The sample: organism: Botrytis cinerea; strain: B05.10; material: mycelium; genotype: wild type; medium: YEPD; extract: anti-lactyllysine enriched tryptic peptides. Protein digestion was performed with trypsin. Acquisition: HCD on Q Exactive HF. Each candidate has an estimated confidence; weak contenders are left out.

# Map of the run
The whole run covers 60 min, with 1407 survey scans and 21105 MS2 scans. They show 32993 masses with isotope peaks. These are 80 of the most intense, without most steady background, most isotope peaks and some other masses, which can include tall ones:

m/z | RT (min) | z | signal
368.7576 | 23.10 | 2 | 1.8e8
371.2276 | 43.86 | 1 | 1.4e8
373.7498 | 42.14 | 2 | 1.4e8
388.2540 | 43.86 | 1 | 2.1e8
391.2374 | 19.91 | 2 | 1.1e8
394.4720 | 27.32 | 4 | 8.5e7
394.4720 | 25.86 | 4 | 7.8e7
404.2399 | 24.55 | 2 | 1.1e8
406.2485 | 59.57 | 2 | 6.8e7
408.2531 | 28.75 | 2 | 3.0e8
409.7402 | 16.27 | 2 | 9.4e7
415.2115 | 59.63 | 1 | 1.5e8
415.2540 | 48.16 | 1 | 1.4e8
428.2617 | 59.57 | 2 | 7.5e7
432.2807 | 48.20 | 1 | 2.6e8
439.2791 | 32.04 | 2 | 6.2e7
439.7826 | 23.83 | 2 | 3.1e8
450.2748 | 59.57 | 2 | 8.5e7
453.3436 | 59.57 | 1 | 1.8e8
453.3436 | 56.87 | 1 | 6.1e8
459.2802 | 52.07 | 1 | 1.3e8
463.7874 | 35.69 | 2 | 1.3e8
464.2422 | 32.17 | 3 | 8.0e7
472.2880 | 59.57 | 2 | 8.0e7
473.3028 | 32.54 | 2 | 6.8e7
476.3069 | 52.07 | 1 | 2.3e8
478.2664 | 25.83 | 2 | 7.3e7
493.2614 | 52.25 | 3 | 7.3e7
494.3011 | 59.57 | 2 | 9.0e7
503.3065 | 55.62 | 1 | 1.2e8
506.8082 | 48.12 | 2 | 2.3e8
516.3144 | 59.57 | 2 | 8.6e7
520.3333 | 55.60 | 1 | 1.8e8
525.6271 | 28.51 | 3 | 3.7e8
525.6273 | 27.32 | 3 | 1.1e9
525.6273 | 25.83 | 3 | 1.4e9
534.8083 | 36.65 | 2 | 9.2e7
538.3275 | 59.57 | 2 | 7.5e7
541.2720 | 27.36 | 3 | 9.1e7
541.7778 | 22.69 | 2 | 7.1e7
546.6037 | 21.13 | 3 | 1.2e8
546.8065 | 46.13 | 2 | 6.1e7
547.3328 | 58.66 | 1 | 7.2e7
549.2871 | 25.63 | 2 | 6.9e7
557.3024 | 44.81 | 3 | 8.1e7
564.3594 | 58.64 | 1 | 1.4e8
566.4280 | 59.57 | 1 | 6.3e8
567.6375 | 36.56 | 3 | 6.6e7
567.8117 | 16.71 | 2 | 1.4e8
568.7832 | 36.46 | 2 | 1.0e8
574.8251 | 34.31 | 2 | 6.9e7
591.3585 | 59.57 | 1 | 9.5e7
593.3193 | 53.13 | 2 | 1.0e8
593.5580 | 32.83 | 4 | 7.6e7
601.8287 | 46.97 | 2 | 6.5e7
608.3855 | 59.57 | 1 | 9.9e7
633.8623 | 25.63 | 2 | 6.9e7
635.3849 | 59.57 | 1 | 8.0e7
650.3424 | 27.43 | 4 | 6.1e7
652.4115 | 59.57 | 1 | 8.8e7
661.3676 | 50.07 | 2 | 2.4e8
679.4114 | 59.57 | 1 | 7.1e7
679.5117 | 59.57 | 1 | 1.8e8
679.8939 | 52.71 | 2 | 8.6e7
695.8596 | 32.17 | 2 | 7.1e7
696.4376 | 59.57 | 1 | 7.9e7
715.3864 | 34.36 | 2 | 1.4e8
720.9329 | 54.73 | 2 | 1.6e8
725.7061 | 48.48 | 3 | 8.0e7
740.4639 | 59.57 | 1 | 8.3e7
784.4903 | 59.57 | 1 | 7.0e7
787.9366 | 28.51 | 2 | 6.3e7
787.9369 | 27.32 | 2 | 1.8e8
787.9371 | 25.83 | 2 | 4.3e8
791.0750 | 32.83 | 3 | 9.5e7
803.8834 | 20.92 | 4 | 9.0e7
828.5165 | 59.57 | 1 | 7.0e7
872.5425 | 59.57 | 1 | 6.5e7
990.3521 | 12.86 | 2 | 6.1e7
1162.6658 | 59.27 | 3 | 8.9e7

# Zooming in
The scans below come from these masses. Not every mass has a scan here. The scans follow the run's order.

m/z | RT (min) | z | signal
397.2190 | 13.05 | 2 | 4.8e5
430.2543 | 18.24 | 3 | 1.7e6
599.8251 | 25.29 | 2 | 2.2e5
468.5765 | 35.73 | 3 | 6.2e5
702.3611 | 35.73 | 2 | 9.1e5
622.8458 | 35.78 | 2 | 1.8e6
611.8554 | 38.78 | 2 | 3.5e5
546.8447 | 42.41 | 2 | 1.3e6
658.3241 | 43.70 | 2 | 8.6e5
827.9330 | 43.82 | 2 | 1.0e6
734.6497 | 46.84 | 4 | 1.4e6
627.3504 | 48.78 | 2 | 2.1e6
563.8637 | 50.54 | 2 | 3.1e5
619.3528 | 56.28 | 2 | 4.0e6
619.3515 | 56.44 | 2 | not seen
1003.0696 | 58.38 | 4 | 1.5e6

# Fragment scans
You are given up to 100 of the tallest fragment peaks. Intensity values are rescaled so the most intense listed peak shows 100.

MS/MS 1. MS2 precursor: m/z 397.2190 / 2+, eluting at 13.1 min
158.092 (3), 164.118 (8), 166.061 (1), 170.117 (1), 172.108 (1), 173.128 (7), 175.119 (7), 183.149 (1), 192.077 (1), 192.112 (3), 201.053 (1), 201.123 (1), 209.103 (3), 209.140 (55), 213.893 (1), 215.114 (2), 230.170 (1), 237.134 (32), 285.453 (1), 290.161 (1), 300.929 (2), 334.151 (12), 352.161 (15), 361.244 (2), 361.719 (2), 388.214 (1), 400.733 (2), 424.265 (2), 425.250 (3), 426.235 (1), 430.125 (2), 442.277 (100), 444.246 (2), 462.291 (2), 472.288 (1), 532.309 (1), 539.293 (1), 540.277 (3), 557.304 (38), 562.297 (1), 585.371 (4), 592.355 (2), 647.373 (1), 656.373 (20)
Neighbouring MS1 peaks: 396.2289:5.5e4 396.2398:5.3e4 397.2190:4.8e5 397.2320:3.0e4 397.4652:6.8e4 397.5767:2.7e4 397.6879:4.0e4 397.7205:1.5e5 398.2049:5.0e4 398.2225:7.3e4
Peaks accounted for: y1 +R 175.119, y4 +PLG 442.277, y5 +D 557.304, y6 +V 656.373, b2 +HV 237.134, b3 +D 352.161, b5 +PL 562.297, y1-17 158.092, y2-17 215.114, y4-18 424.265, y4-17 425.250, y5-18 539.293, y5-17 540.277, b3-18 334.151, a2 209.140, prec-18(2+) 388.214
Potential peptides: {"HVDPLGR": 0.99}

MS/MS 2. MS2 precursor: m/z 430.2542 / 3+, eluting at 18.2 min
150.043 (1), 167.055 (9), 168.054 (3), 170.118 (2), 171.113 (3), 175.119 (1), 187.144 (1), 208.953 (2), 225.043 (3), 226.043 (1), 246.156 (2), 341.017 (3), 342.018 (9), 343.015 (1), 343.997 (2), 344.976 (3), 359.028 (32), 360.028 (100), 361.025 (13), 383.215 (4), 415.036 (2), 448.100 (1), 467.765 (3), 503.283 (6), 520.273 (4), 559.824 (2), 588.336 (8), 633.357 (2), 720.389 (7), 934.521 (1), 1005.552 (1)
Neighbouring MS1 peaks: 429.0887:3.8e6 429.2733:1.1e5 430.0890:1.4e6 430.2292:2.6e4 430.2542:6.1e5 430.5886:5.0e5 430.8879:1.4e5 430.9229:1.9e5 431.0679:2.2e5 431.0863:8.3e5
Peaks accounted for: y1 +R 175.119, y2 +A 246.156, y3 +H 383.215, y4 +H 520.273, y5 +I 633.357, y6 +S 720.389, y7 +K(+86.04) 934.521, y7(2+) 467.765, y8 +A 1005.552, y8(2+) 503.283, y9(2+) +L 559.824, y10(2+) +G 588.336, b2 +LG 171.113
Potential peptides: {"LGLAK(+86.04)SIHHAR": 0.90}

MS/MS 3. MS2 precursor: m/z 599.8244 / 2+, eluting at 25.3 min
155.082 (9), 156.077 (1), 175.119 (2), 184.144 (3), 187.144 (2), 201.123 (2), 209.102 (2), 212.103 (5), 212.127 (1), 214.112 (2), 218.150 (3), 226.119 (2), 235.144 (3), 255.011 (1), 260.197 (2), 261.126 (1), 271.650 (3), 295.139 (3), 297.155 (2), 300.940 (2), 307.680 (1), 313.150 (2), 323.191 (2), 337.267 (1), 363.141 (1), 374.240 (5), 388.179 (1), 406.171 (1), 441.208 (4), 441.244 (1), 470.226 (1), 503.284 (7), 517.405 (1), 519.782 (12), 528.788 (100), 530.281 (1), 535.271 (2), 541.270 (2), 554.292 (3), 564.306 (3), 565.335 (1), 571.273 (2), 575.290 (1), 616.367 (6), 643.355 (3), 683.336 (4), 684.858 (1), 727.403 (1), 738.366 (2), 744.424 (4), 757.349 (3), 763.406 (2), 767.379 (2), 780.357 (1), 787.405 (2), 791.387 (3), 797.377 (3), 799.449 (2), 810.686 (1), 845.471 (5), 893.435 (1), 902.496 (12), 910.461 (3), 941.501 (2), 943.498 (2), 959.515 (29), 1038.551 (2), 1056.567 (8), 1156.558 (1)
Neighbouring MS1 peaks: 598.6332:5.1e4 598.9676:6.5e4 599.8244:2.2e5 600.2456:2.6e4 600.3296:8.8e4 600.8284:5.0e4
Peaks accounted for: y2 +LK 260.197, y3 +N 374.240, y4 +E 503.284, y5 +I 616.367, y6 +Q 744.424, y7 +T 845.471, y8 +G 902.496, y9 +G 959.515, y10 +P 1056.567, y10(2+) 528.788, y11(2+) +A 564.306, b4 297.155, y6-17 727.403, y9-18 941.501, y10-18 1038.551, y10-18(2+) 519.782, internal PG 155.082, internal PGG 212.103, internal APG 226.119, internal PGGT 313.150, internal PGGTQ 441.208, internal PGGTQI 554.292
Potential peptides: {"AAPGGTQIENLK": 0.99}

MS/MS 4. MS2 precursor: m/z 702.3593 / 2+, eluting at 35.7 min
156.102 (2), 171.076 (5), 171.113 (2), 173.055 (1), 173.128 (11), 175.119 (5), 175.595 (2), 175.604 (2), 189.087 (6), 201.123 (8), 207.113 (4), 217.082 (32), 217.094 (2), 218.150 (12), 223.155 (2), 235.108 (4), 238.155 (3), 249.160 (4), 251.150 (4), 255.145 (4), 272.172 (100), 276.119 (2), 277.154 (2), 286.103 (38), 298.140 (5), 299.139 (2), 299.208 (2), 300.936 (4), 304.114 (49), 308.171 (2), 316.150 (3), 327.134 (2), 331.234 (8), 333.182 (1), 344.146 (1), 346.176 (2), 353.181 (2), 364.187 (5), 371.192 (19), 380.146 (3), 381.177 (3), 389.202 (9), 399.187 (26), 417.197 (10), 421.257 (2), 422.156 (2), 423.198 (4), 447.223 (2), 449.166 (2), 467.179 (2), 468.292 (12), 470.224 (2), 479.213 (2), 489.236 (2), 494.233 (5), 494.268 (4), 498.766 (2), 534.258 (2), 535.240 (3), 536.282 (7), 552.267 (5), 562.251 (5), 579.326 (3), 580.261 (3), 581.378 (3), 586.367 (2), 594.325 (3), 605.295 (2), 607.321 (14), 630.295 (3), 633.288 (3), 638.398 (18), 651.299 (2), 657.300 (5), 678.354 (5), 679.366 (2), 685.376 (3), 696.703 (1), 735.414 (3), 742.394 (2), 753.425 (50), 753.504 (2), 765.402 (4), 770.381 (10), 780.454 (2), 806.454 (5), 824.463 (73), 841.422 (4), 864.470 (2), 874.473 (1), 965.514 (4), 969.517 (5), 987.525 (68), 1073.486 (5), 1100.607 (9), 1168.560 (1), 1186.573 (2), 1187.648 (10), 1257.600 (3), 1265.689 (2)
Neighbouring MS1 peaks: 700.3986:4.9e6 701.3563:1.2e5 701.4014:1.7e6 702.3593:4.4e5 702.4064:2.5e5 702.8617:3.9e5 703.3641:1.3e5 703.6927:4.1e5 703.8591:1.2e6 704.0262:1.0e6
Peaks accounted for: y2 +AK 218.150, y3 +I 331.234, y4 +H 468.292, y5 +L 581.378, y6 +G 638.398, y7 +N(+0.98) 753.425, y8 +A 824.463, y9 +Y 987.525, y9(2+) 494.268, y10 +L 1100.607, y11 +S 1187.648, y11(2+) 594.325, b2 +TD 217.082, b3 +S 304.114, b4 +L 417.197, b5 +Y 580.261, b6 +A 651.299, b10 1073.486, b11 +I 1186.573, b12 +A 1257.600, y2-17 201.123, b3-18 286.103, b4-18 399.187, b5-18 562.251, b6-18 633.288, b11-18 1168.560, a2 189.087, a3 276.119, a4 389.202, a5 552.267, internal GL 171.113, internal N(+0.98)G 173.055, internal YA-28 207.113, internal LH-28 223.155, internal YA 235.108, internal LY-28 249.160, internal LH 251.150, internal LY 277.154, internal DSL-18 298.140, internal GLH 308.171, internal DSL 316.150, internal SLY-18 346.176, internal SLY 364.187, internal GLHI 421.257, internal N(+0.98)GLH 423.198, internal DSLY 479.213
Potential peptides: {"TDSLYAN(+0.98)GLHIAK": 0.99}

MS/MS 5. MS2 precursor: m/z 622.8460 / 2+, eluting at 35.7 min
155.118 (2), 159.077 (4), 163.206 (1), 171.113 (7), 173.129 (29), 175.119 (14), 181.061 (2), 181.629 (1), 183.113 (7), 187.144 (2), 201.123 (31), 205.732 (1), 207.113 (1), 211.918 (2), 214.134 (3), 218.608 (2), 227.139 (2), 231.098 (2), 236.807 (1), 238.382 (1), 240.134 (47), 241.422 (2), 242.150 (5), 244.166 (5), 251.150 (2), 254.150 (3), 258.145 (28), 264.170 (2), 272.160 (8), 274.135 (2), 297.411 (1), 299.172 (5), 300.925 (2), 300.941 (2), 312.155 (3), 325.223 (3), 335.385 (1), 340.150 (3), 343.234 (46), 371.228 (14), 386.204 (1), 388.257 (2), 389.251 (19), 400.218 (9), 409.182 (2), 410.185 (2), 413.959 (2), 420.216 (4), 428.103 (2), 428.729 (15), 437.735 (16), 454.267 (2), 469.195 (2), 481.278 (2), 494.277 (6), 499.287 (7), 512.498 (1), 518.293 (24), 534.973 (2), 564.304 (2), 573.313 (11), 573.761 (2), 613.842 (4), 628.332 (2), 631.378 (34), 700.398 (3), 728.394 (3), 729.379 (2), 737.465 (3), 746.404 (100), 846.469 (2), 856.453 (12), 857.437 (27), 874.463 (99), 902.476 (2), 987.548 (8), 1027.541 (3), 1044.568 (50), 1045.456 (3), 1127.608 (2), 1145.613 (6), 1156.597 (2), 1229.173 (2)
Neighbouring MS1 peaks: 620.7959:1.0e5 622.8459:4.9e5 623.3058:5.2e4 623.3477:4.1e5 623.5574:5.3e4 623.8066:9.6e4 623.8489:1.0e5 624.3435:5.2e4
Peaks accounted for: y1 +R 175.119, y2 +K(+86.04) 389.251, y3 +E 518.293, y4 +L 631.378, y5 +D 746.404, y6 +Q 874.463, y6(2+) 437.735, y7 +I 987.548, y7(2+) 494.277, y8 +G 1044.568, y9 +T 1145.613, y9(2+) 573.313, b2 +VT 201.123, b3 +G 258.145, b4 +I 371.228, b5 +Q 499.287, y5-18 728.394, y5-17 729.379, y6-17 857.437, y6-18(2+) 428.729, y8-17 1027.541, y9-18 1127.608, y9-18(2+) 564.304, b2-18 183.113, b3-18 240.134, b5-18 481.278, a2 173.129, a4 343.234, prec-18(2+) 613.842, internal TG 159.077, internal GI 171.113, internal IQ 242.150, internal TGI-18 254.150, internal TGI 272.160, internal GIQ 299.172, internal TGIQ 400.218
Potential peptides: {"VTGIQDLEK(+86.04)R": 0.90}

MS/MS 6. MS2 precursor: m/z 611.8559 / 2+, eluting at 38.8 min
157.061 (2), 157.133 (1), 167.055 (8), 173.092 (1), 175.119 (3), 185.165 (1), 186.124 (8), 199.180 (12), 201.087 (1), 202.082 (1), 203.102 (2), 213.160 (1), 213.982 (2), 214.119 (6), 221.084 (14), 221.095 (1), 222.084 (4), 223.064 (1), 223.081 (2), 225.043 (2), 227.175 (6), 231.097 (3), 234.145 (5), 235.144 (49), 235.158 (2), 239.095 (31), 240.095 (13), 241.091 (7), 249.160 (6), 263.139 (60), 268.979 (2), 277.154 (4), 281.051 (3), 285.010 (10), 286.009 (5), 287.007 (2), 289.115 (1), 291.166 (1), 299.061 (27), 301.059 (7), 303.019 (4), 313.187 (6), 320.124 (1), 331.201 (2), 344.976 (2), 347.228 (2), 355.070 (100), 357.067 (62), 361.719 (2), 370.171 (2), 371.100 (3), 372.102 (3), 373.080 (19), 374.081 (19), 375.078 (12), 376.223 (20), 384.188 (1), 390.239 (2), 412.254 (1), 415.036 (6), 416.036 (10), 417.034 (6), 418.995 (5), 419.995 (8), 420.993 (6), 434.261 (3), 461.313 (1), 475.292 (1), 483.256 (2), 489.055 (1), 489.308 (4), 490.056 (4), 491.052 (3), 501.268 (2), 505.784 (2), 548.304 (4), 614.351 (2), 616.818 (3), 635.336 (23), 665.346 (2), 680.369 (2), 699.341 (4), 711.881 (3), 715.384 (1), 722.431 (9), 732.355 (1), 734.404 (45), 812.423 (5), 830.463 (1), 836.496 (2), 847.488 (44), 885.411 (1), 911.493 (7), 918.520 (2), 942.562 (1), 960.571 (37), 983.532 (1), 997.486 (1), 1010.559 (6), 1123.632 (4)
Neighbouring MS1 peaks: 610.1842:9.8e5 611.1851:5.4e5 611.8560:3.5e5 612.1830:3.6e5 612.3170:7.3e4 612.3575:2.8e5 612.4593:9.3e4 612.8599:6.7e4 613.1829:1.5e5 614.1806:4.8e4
Peaks accounted for: y2 +SK 234.145, y3 +I 347.228, y4 +S 434.261, y5 +N 548.304, y6 +S 635.336, y7 +V 734.404, y8 +I 847.488, y9 +I 960.571, y10 +Y 1123.632, b2 +VY 263.139, b3 +I 376.223, b4 +I 489.308, y8-17 830.463, y9-18 942.562, a2 235.144, a4 461.313, internal SNS 289.115, internal YII 390.239
Potential peptides: {"VYIIVSNSISK": 0.99}

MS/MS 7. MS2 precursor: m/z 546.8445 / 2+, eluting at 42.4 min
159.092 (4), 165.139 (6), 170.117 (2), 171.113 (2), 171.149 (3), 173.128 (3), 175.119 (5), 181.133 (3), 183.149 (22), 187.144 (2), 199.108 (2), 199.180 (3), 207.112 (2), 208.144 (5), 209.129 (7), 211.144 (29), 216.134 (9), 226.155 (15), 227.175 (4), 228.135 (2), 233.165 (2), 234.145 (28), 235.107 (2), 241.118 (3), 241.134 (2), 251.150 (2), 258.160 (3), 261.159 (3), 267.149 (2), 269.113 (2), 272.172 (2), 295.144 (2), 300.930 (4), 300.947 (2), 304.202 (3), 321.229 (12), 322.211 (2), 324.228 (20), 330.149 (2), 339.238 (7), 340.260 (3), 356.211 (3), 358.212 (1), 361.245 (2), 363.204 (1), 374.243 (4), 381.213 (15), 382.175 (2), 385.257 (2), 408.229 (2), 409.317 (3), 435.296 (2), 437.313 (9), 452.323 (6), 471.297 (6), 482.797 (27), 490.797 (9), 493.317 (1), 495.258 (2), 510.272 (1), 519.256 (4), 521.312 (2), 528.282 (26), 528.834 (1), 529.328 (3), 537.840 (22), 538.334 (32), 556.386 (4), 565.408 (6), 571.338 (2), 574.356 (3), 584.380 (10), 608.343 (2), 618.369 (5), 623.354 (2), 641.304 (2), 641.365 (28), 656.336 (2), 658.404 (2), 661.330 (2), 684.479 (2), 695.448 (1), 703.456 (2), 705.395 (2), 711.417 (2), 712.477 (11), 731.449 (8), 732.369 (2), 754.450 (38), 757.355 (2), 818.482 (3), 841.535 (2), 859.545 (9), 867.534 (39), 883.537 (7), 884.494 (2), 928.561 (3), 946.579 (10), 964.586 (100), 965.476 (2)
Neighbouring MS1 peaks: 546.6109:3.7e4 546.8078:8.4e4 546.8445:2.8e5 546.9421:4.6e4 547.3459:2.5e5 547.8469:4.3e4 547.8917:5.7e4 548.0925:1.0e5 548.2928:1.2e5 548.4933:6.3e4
Peaks accounted for: y2 +SK 234.145, y3 +F 381.213, y4 +F 528.282, y5 +I 641.365, y6 +I 754.450, y7 +L 867.534, y8 +P 964.586, y8(2+) 482.797, b2 +KP 226.155, b3 +L 339.238, b4 +I 452.323, b5 +I 565.408, b6 +F 712.477, b7 +F 859.545, b8 +S 946.579, y2-18 216.134, y3-18 363.204, y4-18 510.272, y5-18 623.354, b2-18 208.144, b2-17 209.129, b3-18 321.229, b3-17 322.211, b4-17 435.296, b6-17 695.448, b7-18 841.535, b8-18 928.561, a6 684.479, prec-18(2+) 537.840, prec-17(2+) 538.334, internal PL-28 183.149, internal LI-28 199.180, internal FS-28 207.112, internal PL 211.144, internal LI 227.175, internal IF-28 233.165, internal FS 235.107, internal IF 261.159, internal FF-28 267.149, internal FF 295.144, internal PLI 324.228, internal LII 340.260, internal IIF 374.243, internal FFS 382.175, internal IFF 408.229, internal PLII 437.313, internal IFFS 495.258, internal IIFF 521.312, internal PLIIF 584.380, internal PLIIFF 731.449
Potential peptides: {"KPLIIFFSK": 0.99}

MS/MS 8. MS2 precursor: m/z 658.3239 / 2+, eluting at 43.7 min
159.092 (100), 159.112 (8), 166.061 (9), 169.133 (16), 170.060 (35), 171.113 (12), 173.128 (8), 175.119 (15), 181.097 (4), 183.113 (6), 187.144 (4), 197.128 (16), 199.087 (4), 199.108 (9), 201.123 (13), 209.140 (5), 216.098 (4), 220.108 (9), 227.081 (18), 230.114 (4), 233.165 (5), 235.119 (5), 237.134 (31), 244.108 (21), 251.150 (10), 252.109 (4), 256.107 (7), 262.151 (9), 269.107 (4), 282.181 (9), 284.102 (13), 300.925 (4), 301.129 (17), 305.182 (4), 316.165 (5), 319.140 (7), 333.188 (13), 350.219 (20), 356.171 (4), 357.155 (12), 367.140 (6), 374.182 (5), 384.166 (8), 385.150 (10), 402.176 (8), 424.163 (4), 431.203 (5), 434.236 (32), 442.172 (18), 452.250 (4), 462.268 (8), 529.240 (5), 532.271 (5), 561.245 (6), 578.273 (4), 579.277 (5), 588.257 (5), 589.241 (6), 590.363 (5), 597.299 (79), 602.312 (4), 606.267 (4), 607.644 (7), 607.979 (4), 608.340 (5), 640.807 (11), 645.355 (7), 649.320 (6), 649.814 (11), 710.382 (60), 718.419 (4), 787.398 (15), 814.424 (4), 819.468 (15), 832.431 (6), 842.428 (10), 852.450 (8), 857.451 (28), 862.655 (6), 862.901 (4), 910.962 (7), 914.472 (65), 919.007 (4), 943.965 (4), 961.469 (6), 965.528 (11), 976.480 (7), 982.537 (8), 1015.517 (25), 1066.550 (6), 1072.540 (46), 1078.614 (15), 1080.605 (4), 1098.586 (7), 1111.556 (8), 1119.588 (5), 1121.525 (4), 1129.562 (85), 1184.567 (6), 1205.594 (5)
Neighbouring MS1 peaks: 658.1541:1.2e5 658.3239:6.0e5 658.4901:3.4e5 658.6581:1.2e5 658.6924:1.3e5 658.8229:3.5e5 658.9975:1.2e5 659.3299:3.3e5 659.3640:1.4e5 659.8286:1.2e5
Peaks accounted for: y1 +R 175.119, y2 +S 262.151, y3 +A 333.188, y4 +T 434.236, y5 +Y 597.299, y6 +I 710.382, y7 +F 857.451, y8 +G 914.472, y9 +T 1015.517, y10 +G 1072.540, y11 +G 1129.562, b2 +WG 244.108, b3 +G 301.129, b4 +T 402.176, b6 +GF 606.267, y3-17 316.165, y11-18 1111.556, b4-18 384.166, b6-18 588.257, a4 374.182, a6 578.273, prec-18(2+) 649.320, prec-17(2+) 649.814, internal GGT 216.098, imm. W 159.092
Potential peptides: {"WGGTGFIYTASR": 0.99}
Likely interfering peptide: VHLIATDIFTGK, charge 2, m/z 657.87; its peaks: b2 237.134, y3 305.182, b3 350.219, y4 452.250, y8 852.450, y9 965.528, y10 1078.614

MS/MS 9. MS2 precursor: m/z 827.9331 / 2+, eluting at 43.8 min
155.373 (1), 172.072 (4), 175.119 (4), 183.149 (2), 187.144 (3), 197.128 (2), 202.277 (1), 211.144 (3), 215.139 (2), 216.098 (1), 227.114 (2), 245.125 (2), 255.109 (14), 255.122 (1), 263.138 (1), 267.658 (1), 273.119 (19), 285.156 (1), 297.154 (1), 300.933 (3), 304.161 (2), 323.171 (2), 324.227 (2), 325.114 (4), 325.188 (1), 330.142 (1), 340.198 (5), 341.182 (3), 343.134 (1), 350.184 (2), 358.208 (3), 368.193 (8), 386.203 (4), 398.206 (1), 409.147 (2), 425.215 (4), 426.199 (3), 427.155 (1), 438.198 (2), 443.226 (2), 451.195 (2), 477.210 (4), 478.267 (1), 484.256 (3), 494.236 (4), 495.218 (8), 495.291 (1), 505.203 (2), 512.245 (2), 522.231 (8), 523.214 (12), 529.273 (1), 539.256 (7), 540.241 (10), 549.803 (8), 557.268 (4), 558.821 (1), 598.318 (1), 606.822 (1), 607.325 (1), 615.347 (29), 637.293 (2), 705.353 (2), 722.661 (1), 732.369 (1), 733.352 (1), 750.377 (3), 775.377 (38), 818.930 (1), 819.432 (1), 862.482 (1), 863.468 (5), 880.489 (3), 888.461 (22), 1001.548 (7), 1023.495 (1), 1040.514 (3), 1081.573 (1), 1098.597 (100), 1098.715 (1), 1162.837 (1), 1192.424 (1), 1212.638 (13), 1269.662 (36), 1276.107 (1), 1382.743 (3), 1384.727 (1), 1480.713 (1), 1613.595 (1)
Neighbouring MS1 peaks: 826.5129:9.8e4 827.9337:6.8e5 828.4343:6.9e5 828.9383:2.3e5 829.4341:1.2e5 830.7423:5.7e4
Peaks accounted for: y1 +R 175.119, y2 +E 304.161, y4 +PK(+86.04) 615.347, y5 +C(+57.02) 775.377, y6 +L 888.461, y7 +L 1001.548, y8 +P 1098.597, y8(2+) 549.803, y9 +N 1212.638, y9(2+) 606.822, y10 +G 1269.662, y11 +L 1382.743, b2 +GN 172.072, b3 +T 273.119, b4 +L 386.203, b5 +G 443.226, b6 +N 557.268, b9 +PLL 880.489, b10 +C(+57.02) 1040.514, y4-17 598.318, y8-17 1081.573, b3-18 255.109, b4-18 368.193, b5-18 425.215, b5-17 426.199, b6-18 539.256, b6-17 540.241, b7-17 637.293, b8-17 750.377, b9-18 862.482, b9-17 863.468, b10-17 1023.495, b13-17(2+) 732.369, a3 245.125, a4 358.208, a6 529.273, prec-18(2+) 818.930, internal PL-28 183.149, internal TL-28 187.144, internal TL-18 197.128, internal PL 211.144, internal TL 215.139, internal NT 216.098, internal LGN 285.156, internal PLL 324.227, internal NPL 325.188, internal PLLC(+57.02) 484.256, y9(2+) isotope 607.325, prec-18(2+) isotope 819.432
Potential peptides: {"GNTLGNPLLC(+57.02)PK(+86.04)ER": 0.90}

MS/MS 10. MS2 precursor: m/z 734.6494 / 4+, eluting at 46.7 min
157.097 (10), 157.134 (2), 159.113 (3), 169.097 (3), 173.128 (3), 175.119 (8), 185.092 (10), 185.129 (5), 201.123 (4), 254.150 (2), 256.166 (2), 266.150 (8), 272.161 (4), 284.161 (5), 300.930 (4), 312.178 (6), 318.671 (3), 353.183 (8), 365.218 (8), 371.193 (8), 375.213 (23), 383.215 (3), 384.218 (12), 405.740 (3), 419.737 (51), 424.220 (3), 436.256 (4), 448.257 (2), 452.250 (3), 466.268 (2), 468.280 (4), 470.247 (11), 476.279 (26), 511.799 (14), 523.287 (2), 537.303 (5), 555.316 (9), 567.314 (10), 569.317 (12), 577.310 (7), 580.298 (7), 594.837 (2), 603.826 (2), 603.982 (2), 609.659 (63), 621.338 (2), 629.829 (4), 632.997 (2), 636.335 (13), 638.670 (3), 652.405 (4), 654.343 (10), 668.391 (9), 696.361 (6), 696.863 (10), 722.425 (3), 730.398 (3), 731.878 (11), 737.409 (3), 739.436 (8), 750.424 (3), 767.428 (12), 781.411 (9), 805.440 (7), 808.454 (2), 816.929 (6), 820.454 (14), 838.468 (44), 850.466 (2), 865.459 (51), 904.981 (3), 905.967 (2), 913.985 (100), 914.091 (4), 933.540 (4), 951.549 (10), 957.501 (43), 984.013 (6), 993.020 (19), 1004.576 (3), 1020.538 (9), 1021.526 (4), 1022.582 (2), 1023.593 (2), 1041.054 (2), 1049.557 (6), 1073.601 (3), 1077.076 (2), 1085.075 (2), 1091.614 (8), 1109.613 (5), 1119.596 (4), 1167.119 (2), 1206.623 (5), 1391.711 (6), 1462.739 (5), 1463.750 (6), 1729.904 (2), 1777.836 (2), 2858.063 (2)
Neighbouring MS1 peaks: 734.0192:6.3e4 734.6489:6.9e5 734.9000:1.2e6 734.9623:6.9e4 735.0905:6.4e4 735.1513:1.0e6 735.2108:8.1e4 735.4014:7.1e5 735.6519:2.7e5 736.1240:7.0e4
Peaks accounted for: y1 +R 175.119, y2 +H 312.178, y3 +A 383.215, y4 +S 470.247, y5 +V 569.317, y6 +V 668.391, y7 +H 805.440, y9 +SQ 1020.538, y10 +V 1119.596, y11 +S 1206.623, y11(2+) 603.826, y13 +GQ 1391.711, y13(2+) 696.361, y14 +A 1462.739, y14(2+) 731.878, y15(2+) +V 781.411, y16(2+) +A 816.929, y17 +P 1729.904, y17(2+) 865.459, y17(3+) 577.310, y18(2+) +P 913.985, y18(3+) 609.659, y19(2+) +S 957.501, y19(3+) 638.670, y20(2+) +A 993.020, y21(2+) +L 1049.557, y22(2+) +A 1085.075, b2 +PS 185.092, b3 +V 284.161, b4 +S 371.193, b6 +PV 567.314, b7 +S 654.343, b8 +L 767.428, b9 +A 838.468, b10 +L 951.549, b11 +A 1022.582, b12 +S 1109.613, y18-18(2+) 904.981, y20-18(2+) 984.013, y21-17(2+) 1041.054, b3-18 266.150, b4-18 353.183, b7-18 636.335, b9-18 820.454, b10-18 933.540, b11-18 1004.576, b12-18 1091.614, a2 157.097, a3 256.166, a8 739.436, prec-17(4+) 730.398, internal LA-28 157.134, internal PA 169.097, internal SL-28 173.128, internal LA 185.129, internal SL 201.123, internal SLA-18 254.150, internal SLA 272.161, internal PPAV 365.218, internal PPAVA 436.256, internal PVSLA 468.280, y13(2+) isotope 696.863, b11 isotope 1023.593, y14 isotope 1463.750
Potential peptides: {"PSVSPVSLALASPPAVAGQSVSQHVVSAHR": 0.99}

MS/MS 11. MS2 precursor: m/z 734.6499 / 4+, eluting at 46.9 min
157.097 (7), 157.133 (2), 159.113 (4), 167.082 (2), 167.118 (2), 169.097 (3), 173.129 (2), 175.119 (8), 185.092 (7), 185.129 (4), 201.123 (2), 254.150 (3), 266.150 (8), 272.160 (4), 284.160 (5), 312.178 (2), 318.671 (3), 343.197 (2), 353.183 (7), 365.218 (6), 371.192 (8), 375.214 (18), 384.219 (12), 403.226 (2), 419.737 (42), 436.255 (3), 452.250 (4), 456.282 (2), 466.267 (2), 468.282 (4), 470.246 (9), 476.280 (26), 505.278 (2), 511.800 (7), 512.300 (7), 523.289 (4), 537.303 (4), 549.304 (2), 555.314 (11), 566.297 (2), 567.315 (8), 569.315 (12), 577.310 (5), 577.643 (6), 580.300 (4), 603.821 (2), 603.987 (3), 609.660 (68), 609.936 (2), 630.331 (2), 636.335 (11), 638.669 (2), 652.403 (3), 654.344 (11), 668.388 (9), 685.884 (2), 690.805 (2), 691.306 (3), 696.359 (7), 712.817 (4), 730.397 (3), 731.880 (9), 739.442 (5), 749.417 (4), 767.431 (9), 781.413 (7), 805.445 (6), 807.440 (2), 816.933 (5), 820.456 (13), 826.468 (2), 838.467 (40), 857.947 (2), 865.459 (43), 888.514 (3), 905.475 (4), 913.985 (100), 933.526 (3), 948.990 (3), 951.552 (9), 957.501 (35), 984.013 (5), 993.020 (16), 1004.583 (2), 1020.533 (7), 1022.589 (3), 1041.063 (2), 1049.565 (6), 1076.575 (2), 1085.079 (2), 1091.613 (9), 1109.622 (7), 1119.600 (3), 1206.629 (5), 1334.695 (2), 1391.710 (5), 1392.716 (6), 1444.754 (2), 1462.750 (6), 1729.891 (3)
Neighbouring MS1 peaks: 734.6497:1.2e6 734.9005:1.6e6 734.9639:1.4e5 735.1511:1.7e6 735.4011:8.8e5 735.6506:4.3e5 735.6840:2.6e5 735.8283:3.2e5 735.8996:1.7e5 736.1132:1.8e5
Same precursor as scan 10 and at about the same time. Shared peaks include scan 10's y17(3+), y18(2+), y18(3+), y19(2+), y19(3+), y20(2+), y21(2+) and y22(2+).
Peaks accounted for: y1 +R 175.119, y2 +H 312.178, y4 +SA 470.246, y5 +V 569.315, y6 +V 668.388, y7 +H 805.445, y7(2+) 403.226, y9 +SQ 1020.533, y10 +V 1119.600, y11 +S 1206.629, y11(2+) 603.821, y12 +Q 1334.695, y13 +G 1391.710, y13(2+) 696.359, y14 +A 1462.750, y14(2+) 731.880, y15(2+) +V 781.413, y16(2+) +A 816.933, y17(2+) +P 865.459, y17(3+) 577.310, y18(2+) +P 913.985, y18(3+) 609.660, y19(2+) +S 957.501, y19(3+) 638.669, y20(2+) +A 993.020, y21(2+) +L 1049.565, y22(2+) +A 1085.079, b2 +PS 185.092, b3 +V 284.160, b4 +S 371.192, b6 +PV 567.315, b7 +S 654.344, b8 +L 767.431, b9 +A 838.467, b10 +L 951.552, b11 +A 1022.589, b12 +S 1109.622, y18-17(2+) 905.475, y19-17(2+) 948.990, y20-18(2+) 984.013, y22-17(2+) 1076.575, b2-18 167.082, b3-18 266.150, b4-18 353.183, b6-18 549.304, b7-18 636.335, b8-18 749.417, b9-18 820.456, b11-18 1004.583, b12-18 1091.613, a2 157.097, a4 343.197, prec-17(4+) 730.397, internal LA-28 157.133, internal PA 169.097, internal SL-28 173.129, internal LA 185.129, internal SL 201.123, internal SLA-18 254.150, internal SLA 272.160, internal PPAV 365.218, internal PPAVA 436.255, internal PVSLA 468.282, y17(3+) isotope 577.643, y13 isotope 1392.716
Potential peptides: {"PSVSPVSLALASPPAVAGQSVSQHVVSAHR": 0.99}

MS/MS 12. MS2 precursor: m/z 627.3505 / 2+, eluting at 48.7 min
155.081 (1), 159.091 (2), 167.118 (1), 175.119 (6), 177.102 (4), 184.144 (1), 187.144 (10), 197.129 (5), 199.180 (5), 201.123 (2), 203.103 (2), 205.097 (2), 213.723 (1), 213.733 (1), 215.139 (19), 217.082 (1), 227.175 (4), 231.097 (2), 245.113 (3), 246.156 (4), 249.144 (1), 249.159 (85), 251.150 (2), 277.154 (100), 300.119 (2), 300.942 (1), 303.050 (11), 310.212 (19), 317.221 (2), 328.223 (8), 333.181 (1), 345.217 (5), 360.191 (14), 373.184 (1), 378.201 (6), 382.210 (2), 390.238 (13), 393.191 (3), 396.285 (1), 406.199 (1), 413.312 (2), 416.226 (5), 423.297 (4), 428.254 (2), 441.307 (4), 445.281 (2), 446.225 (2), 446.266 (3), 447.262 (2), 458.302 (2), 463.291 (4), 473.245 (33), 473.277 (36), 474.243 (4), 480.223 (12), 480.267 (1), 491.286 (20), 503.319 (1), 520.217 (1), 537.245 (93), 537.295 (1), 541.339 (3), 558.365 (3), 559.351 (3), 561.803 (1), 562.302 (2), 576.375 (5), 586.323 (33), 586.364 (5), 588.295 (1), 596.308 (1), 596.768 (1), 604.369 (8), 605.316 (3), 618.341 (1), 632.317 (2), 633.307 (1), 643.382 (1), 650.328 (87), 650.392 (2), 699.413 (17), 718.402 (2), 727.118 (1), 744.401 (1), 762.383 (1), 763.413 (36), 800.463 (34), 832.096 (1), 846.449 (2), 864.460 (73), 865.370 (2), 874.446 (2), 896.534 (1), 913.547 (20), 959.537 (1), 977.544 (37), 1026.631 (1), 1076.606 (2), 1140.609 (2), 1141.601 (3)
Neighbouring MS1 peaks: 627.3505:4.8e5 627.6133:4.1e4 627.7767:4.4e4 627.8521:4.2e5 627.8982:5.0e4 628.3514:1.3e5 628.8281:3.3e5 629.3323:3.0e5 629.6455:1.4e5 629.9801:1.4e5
Peaks accounted for: y1 +R 175.119, y2 +A 246.156, y3 +M(+15.99) 393.191, y4 +S 480.223, y5 +G 537.245, y6 +L 650.328, y7 +I 763.413, y7(2+) 382.210, y8 +T 864.460, y9 +I 977.544, y10 +Y 1140.609, b2 +LY 277.154, b3 +I 390.238, b4 +T 491.286, b5 +I 604.369, y4-64 416.226, y5-64 473.245, y5-17 520.217, y6-18 632.317, y6-17 633.307, y7-64 699.413, y8-64 800.463, y8-18 846.449, y9-64 913.547, y9-18 959.537, y9-18(2+) 480.267, y10-64 1076.606, y10-18(2+) 561.803, b4-18 473.277, b5-18 586.364, a2 249.159, a4 463.291, a5 576.375, prec-18(2+) 618.341, internal IT-28 187.144, internal IT-18 197.129, internal IL-28 199.180, internal IT 215.139, internal IL 227.175, internal ITI-18 310.212, internal ITI 328.223, internal YIT-18 360.191, internal YIT 378.201, internal ITIL 441.307
Potential peptides: {"LYITILGSM(+15.99)AR": 0.99}

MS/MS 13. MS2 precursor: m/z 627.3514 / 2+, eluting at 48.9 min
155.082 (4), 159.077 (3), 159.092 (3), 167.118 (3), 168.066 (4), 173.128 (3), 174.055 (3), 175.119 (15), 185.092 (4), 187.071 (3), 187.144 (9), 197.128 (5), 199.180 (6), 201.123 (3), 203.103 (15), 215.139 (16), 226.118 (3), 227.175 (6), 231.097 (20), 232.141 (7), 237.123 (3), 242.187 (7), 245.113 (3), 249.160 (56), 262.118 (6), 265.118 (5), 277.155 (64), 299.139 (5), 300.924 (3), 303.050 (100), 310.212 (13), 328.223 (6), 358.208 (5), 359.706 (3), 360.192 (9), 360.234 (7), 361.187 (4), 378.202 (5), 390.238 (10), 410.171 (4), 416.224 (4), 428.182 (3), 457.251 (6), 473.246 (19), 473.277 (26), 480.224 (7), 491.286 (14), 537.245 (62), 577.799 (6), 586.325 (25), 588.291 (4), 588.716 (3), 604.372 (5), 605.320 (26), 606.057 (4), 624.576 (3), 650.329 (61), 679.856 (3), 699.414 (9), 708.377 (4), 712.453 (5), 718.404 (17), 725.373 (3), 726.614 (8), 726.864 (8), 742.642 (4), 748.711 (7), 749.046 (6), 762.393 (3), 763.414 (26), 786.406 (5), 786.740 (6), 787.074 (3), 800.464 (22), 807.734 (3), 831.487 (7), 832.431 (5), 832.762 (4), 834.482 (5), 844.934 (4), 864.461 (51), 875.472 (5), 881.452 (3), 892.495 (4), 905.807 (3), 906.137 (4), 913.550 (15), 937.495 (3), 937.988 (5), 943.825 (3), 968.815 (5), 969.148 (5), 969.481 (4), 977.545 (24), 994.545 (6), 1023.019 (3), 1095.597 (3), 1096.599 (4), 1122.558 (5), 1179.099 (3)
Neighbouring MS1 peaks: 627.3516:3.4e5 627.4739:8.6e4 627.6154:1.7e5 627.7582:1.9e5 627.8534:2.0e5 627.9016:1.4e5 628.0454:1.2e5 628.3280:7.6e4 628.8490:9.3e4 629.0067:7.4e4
Same precursor as scan 12 and at about the same time. Shared peaks include that scan's b5, y1, y4, y5, y6, y7, y8 and y9.
Peaks accounted for: y1 +R 175.119, y4 +SM(+15.99)A 480.224, y5 +G 537.245, y6 +L 650.329, y7 +I 763.414, y8 +T 864.461, y9 +I 977.545, b2 +LY 277.155, b3 +I 390.238, b4 +T 491.286, b5 +I 604.372, y4-64 416.224, y5-64 473.246, y7-64 699.414, y8-64 800.464, y9-64 913.550, b4-18 473.277, a2 249.160, internal ITI-18 310.212, internal ITI 328.223, internal YIT-18 360.192, internal YIT 378.202
Potential peptides: {"LYITILGSM(+15.99)AR": 0.99}

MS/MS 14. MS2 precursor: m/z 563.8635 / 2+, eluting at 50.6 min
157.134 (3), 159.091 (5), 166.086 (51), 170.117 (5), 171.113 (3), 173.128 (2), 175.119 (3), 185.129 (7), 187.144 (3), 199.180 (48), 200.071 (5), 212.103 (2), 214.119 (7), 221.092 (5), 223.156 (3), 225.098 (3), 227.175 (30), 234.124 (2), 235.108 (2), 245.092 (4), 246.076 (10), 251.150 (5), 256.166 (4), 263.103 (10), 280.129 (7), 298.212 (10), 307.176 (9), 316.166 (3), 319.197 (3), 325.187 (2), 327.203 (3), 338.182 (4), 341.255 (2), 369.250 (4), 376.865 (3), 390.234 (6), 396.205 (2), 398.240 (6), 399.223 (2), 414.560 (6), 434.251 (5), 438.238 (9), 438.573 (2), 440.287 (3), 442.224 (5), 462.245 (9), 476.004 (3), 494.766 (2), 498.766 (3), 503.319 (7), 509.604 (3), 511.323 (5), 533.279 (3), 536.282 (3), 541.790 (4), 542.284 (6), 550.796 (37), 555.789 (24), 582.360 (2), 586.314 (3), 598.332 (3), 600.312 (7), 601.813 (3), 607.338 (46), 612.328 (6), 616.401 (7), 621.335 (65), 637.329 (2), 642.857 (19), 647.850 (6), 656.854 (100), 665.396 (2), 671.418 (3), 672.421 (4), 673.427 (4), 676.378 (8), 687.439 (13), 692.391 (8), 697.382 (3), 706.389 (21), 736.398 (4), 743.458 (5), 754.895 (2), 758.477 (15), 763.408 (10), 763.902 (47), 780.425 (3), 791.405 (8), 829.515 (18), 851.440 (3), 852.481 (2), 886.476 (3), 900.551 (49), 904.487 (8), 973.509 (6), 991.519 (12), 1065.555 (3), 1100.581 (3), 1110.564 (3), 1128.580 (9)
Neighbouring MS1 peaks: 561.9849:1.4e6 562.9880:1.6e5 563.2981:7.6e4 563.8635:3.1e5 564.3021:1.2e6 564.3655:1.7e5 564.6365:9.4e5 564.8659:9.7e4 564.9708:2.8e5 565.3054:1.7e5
Peaks accounted for: y3 +TAK 319.197, y4 +A 390.234, y5 +L 503.319, y6 +L 616.401, y7 +A 687.439, y8 +A 758.477, y9 +A 829.515, y10 +A 900.551, b2 +LL 227.175, b3 +A 298.212, b4 +A 369.250, b5 +A 440.287, b6 +A 511.323, a2 199.180, a4 341.255, internal AAA 214.119, internal LAA 256.166, internal LAAA 327.203
Potential peptides: {"LLAAAALLATAK": 0.99}

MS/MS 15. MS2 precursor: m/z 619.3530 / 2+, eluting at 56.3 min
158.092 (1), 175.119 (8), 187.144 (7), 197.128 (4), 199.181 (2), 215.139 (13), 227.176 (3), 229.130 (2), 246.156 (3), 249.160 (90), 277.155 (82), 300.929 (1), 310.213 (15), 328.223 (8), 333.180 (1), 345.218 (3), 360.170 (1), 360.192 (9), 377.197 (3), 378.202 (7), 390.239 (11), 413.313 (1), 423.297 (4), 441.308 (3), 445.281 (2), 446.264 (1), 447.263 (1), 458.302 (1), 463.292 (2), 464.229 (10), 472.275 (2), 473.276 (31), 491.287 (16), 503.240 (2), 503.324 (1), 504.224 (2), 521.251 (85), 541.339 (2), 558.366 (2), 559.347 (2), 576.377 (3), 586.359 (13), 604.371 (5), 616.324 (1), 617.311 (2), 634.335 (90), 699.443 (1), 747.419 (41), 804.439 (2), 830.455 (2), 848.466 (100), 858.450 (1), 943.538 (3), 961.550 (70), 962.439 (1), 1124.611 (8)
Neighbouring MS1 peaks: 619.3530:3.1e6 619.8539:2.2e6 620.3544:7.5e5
Against scan 12, the neutral mass is about 16.00 Da lighter. The peaks in common include scan 12's b2, b3, b4, b5, y1 and y2. Shifted by that mass: scan 12's y3 to 377.197, y4 to 464.229, y5 to 521.251, y6 to 634.335, y7 to 747.419.
Peaks accounted for: y1 +R 175.119, y2 +A 246.156, y3 +M 377.197, y4 +S 464.229, y5 +G 521.251, y6 +L 634.335, y7 +I 747.419, y8 +T 848.466, y9 +I 961.550, y10 +Y 1124.611, b2 +LY 277.155, b3 +I 390.239, b4 +T 491.287, b5 +I 604.371, y1-17 158.092, y2-17 229.130, y3-17 360.170, y5-18 503.240, y5-17 504.224, y6-18 616.324, y6-17 617.311, y8-18 830.455, y9-18 943.538, y9-18(2+) 472.275, b4-18 473.276, b5-18 586.359, b6-18 699.443, a2 249.160, a4 463.292, a5 576.377, internal IT-28 187.144, internal IT-18 197.128, internal IL-28 199.181, internal IT 215.139, internal IL 227.176, internal ITI-18 310.213, internal ITI 328.223, internal YIT-18 360.192, internal YIT 378.202, internal ITIL 441.308
Potential peptides: {"LYITILGSMAR": 0.99}

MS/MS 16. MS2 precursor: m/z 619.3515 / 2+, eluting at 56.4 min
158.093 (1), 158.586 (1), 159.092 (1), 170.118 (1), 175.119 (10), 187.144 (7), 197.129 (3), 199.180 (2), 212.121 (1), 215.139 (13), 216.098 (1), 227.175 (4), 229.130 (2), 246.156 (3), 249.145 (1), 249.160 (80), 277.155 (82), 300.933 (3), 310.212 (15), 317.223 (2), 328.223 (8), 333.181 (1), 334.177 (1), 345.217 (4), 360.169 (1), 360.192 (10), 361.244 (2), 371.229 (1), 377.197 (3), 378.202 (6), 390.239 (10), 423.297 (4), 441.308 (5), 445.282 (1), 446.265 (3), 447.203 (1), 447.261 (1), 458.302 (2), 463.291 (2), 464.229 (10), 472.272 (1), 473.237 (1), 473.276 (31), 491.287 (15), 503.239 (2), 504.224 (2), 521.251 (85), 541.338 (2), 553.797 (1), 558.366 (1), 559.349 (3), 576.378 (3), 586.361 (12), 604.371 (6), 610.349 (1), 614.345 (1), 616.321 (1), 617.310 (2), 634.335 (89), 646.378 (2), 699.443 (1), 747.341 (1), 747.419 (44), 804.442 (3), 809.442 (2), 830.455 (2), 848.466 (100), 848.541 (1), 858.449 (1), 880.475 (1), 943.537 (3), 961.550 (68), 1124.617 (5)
The same precursor as scan 15 and at about the same time. Shared peaks include that scan's y3, y4, y5, y6, y7, y8, y9 and y10.
Peaks accounted for: y1 +R 175.119, y2 +A 246.156, y3 +M 377.197, y4 +S 464.229, y5 +G 521.251, y6 +L 634.335, y7 +I 747.419, y8 +T 848.466, y9 +I 961.550, y10 +Y 1124.617, b2 +LY 277.155, b3 +I 390.239, b4 +T 491.287, b5 +I 604.371, y1-17 158.093, y2-17 229.130, y3-17 360.169, y4-17 447.203, y5-18 503.239, y5-17 504.224, y6-18 616.321, y6-17 617.310, y8-18 830.455, y9-18 943.537, y9-18(2+) 472.272, b4-18 473.276, b5-18 586.361, b6-18 699.443, a2 249.160, a4 463.291, a5 576.378, prec-18(2+) 610.349, internal IT-28 187.144, internal IT-18 197.129, internal IL-28 199.180, internal IT 215.139, internal IL 227.175, internal ITI-18 310.212, internal ITI 328.223, internal YIT-18 360.192, internal ILGS 371.229, internal YIT 378.202, internal ITIL 441.308
Potential peptides: {"LYITILGSMAR": 0.99}

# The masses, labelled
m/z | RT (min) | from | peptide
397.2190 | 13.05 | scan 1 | HVDPLGR
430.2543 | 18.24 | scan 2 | LGLAK(+86.04)SIHHAR
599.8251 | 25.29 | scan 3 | AAPGGTQIENLK
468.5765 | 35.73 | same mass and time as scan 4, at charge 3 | TDSLYAN(+0.98)GLHIAK
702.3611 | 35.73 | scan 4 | TDSLYAN(+0.98)GLHIAK
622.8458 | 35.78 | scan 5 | VTGIQDLEK(+86.04)R
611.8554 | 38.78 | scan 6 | VYIIVSNSISK
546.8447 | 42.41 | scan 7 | KPLIIFFSK
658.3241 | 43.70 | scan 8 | WGGTGFIYTASR
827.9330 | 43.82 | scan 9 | GNTLGNPLLC(+57.02)PK(+86.04)ER
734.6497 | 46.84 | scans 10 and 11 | PSVSPVSLALASPPAVAGQSVSQHVVSAHR
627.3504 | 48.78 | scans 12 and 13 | LYITILGSM(+15.99)AR
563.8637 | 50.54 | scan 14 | LLAAAALLATAK
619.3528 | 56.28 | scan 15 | LYITILGSMAR
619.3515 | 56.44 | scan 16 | LYITILGSMAR
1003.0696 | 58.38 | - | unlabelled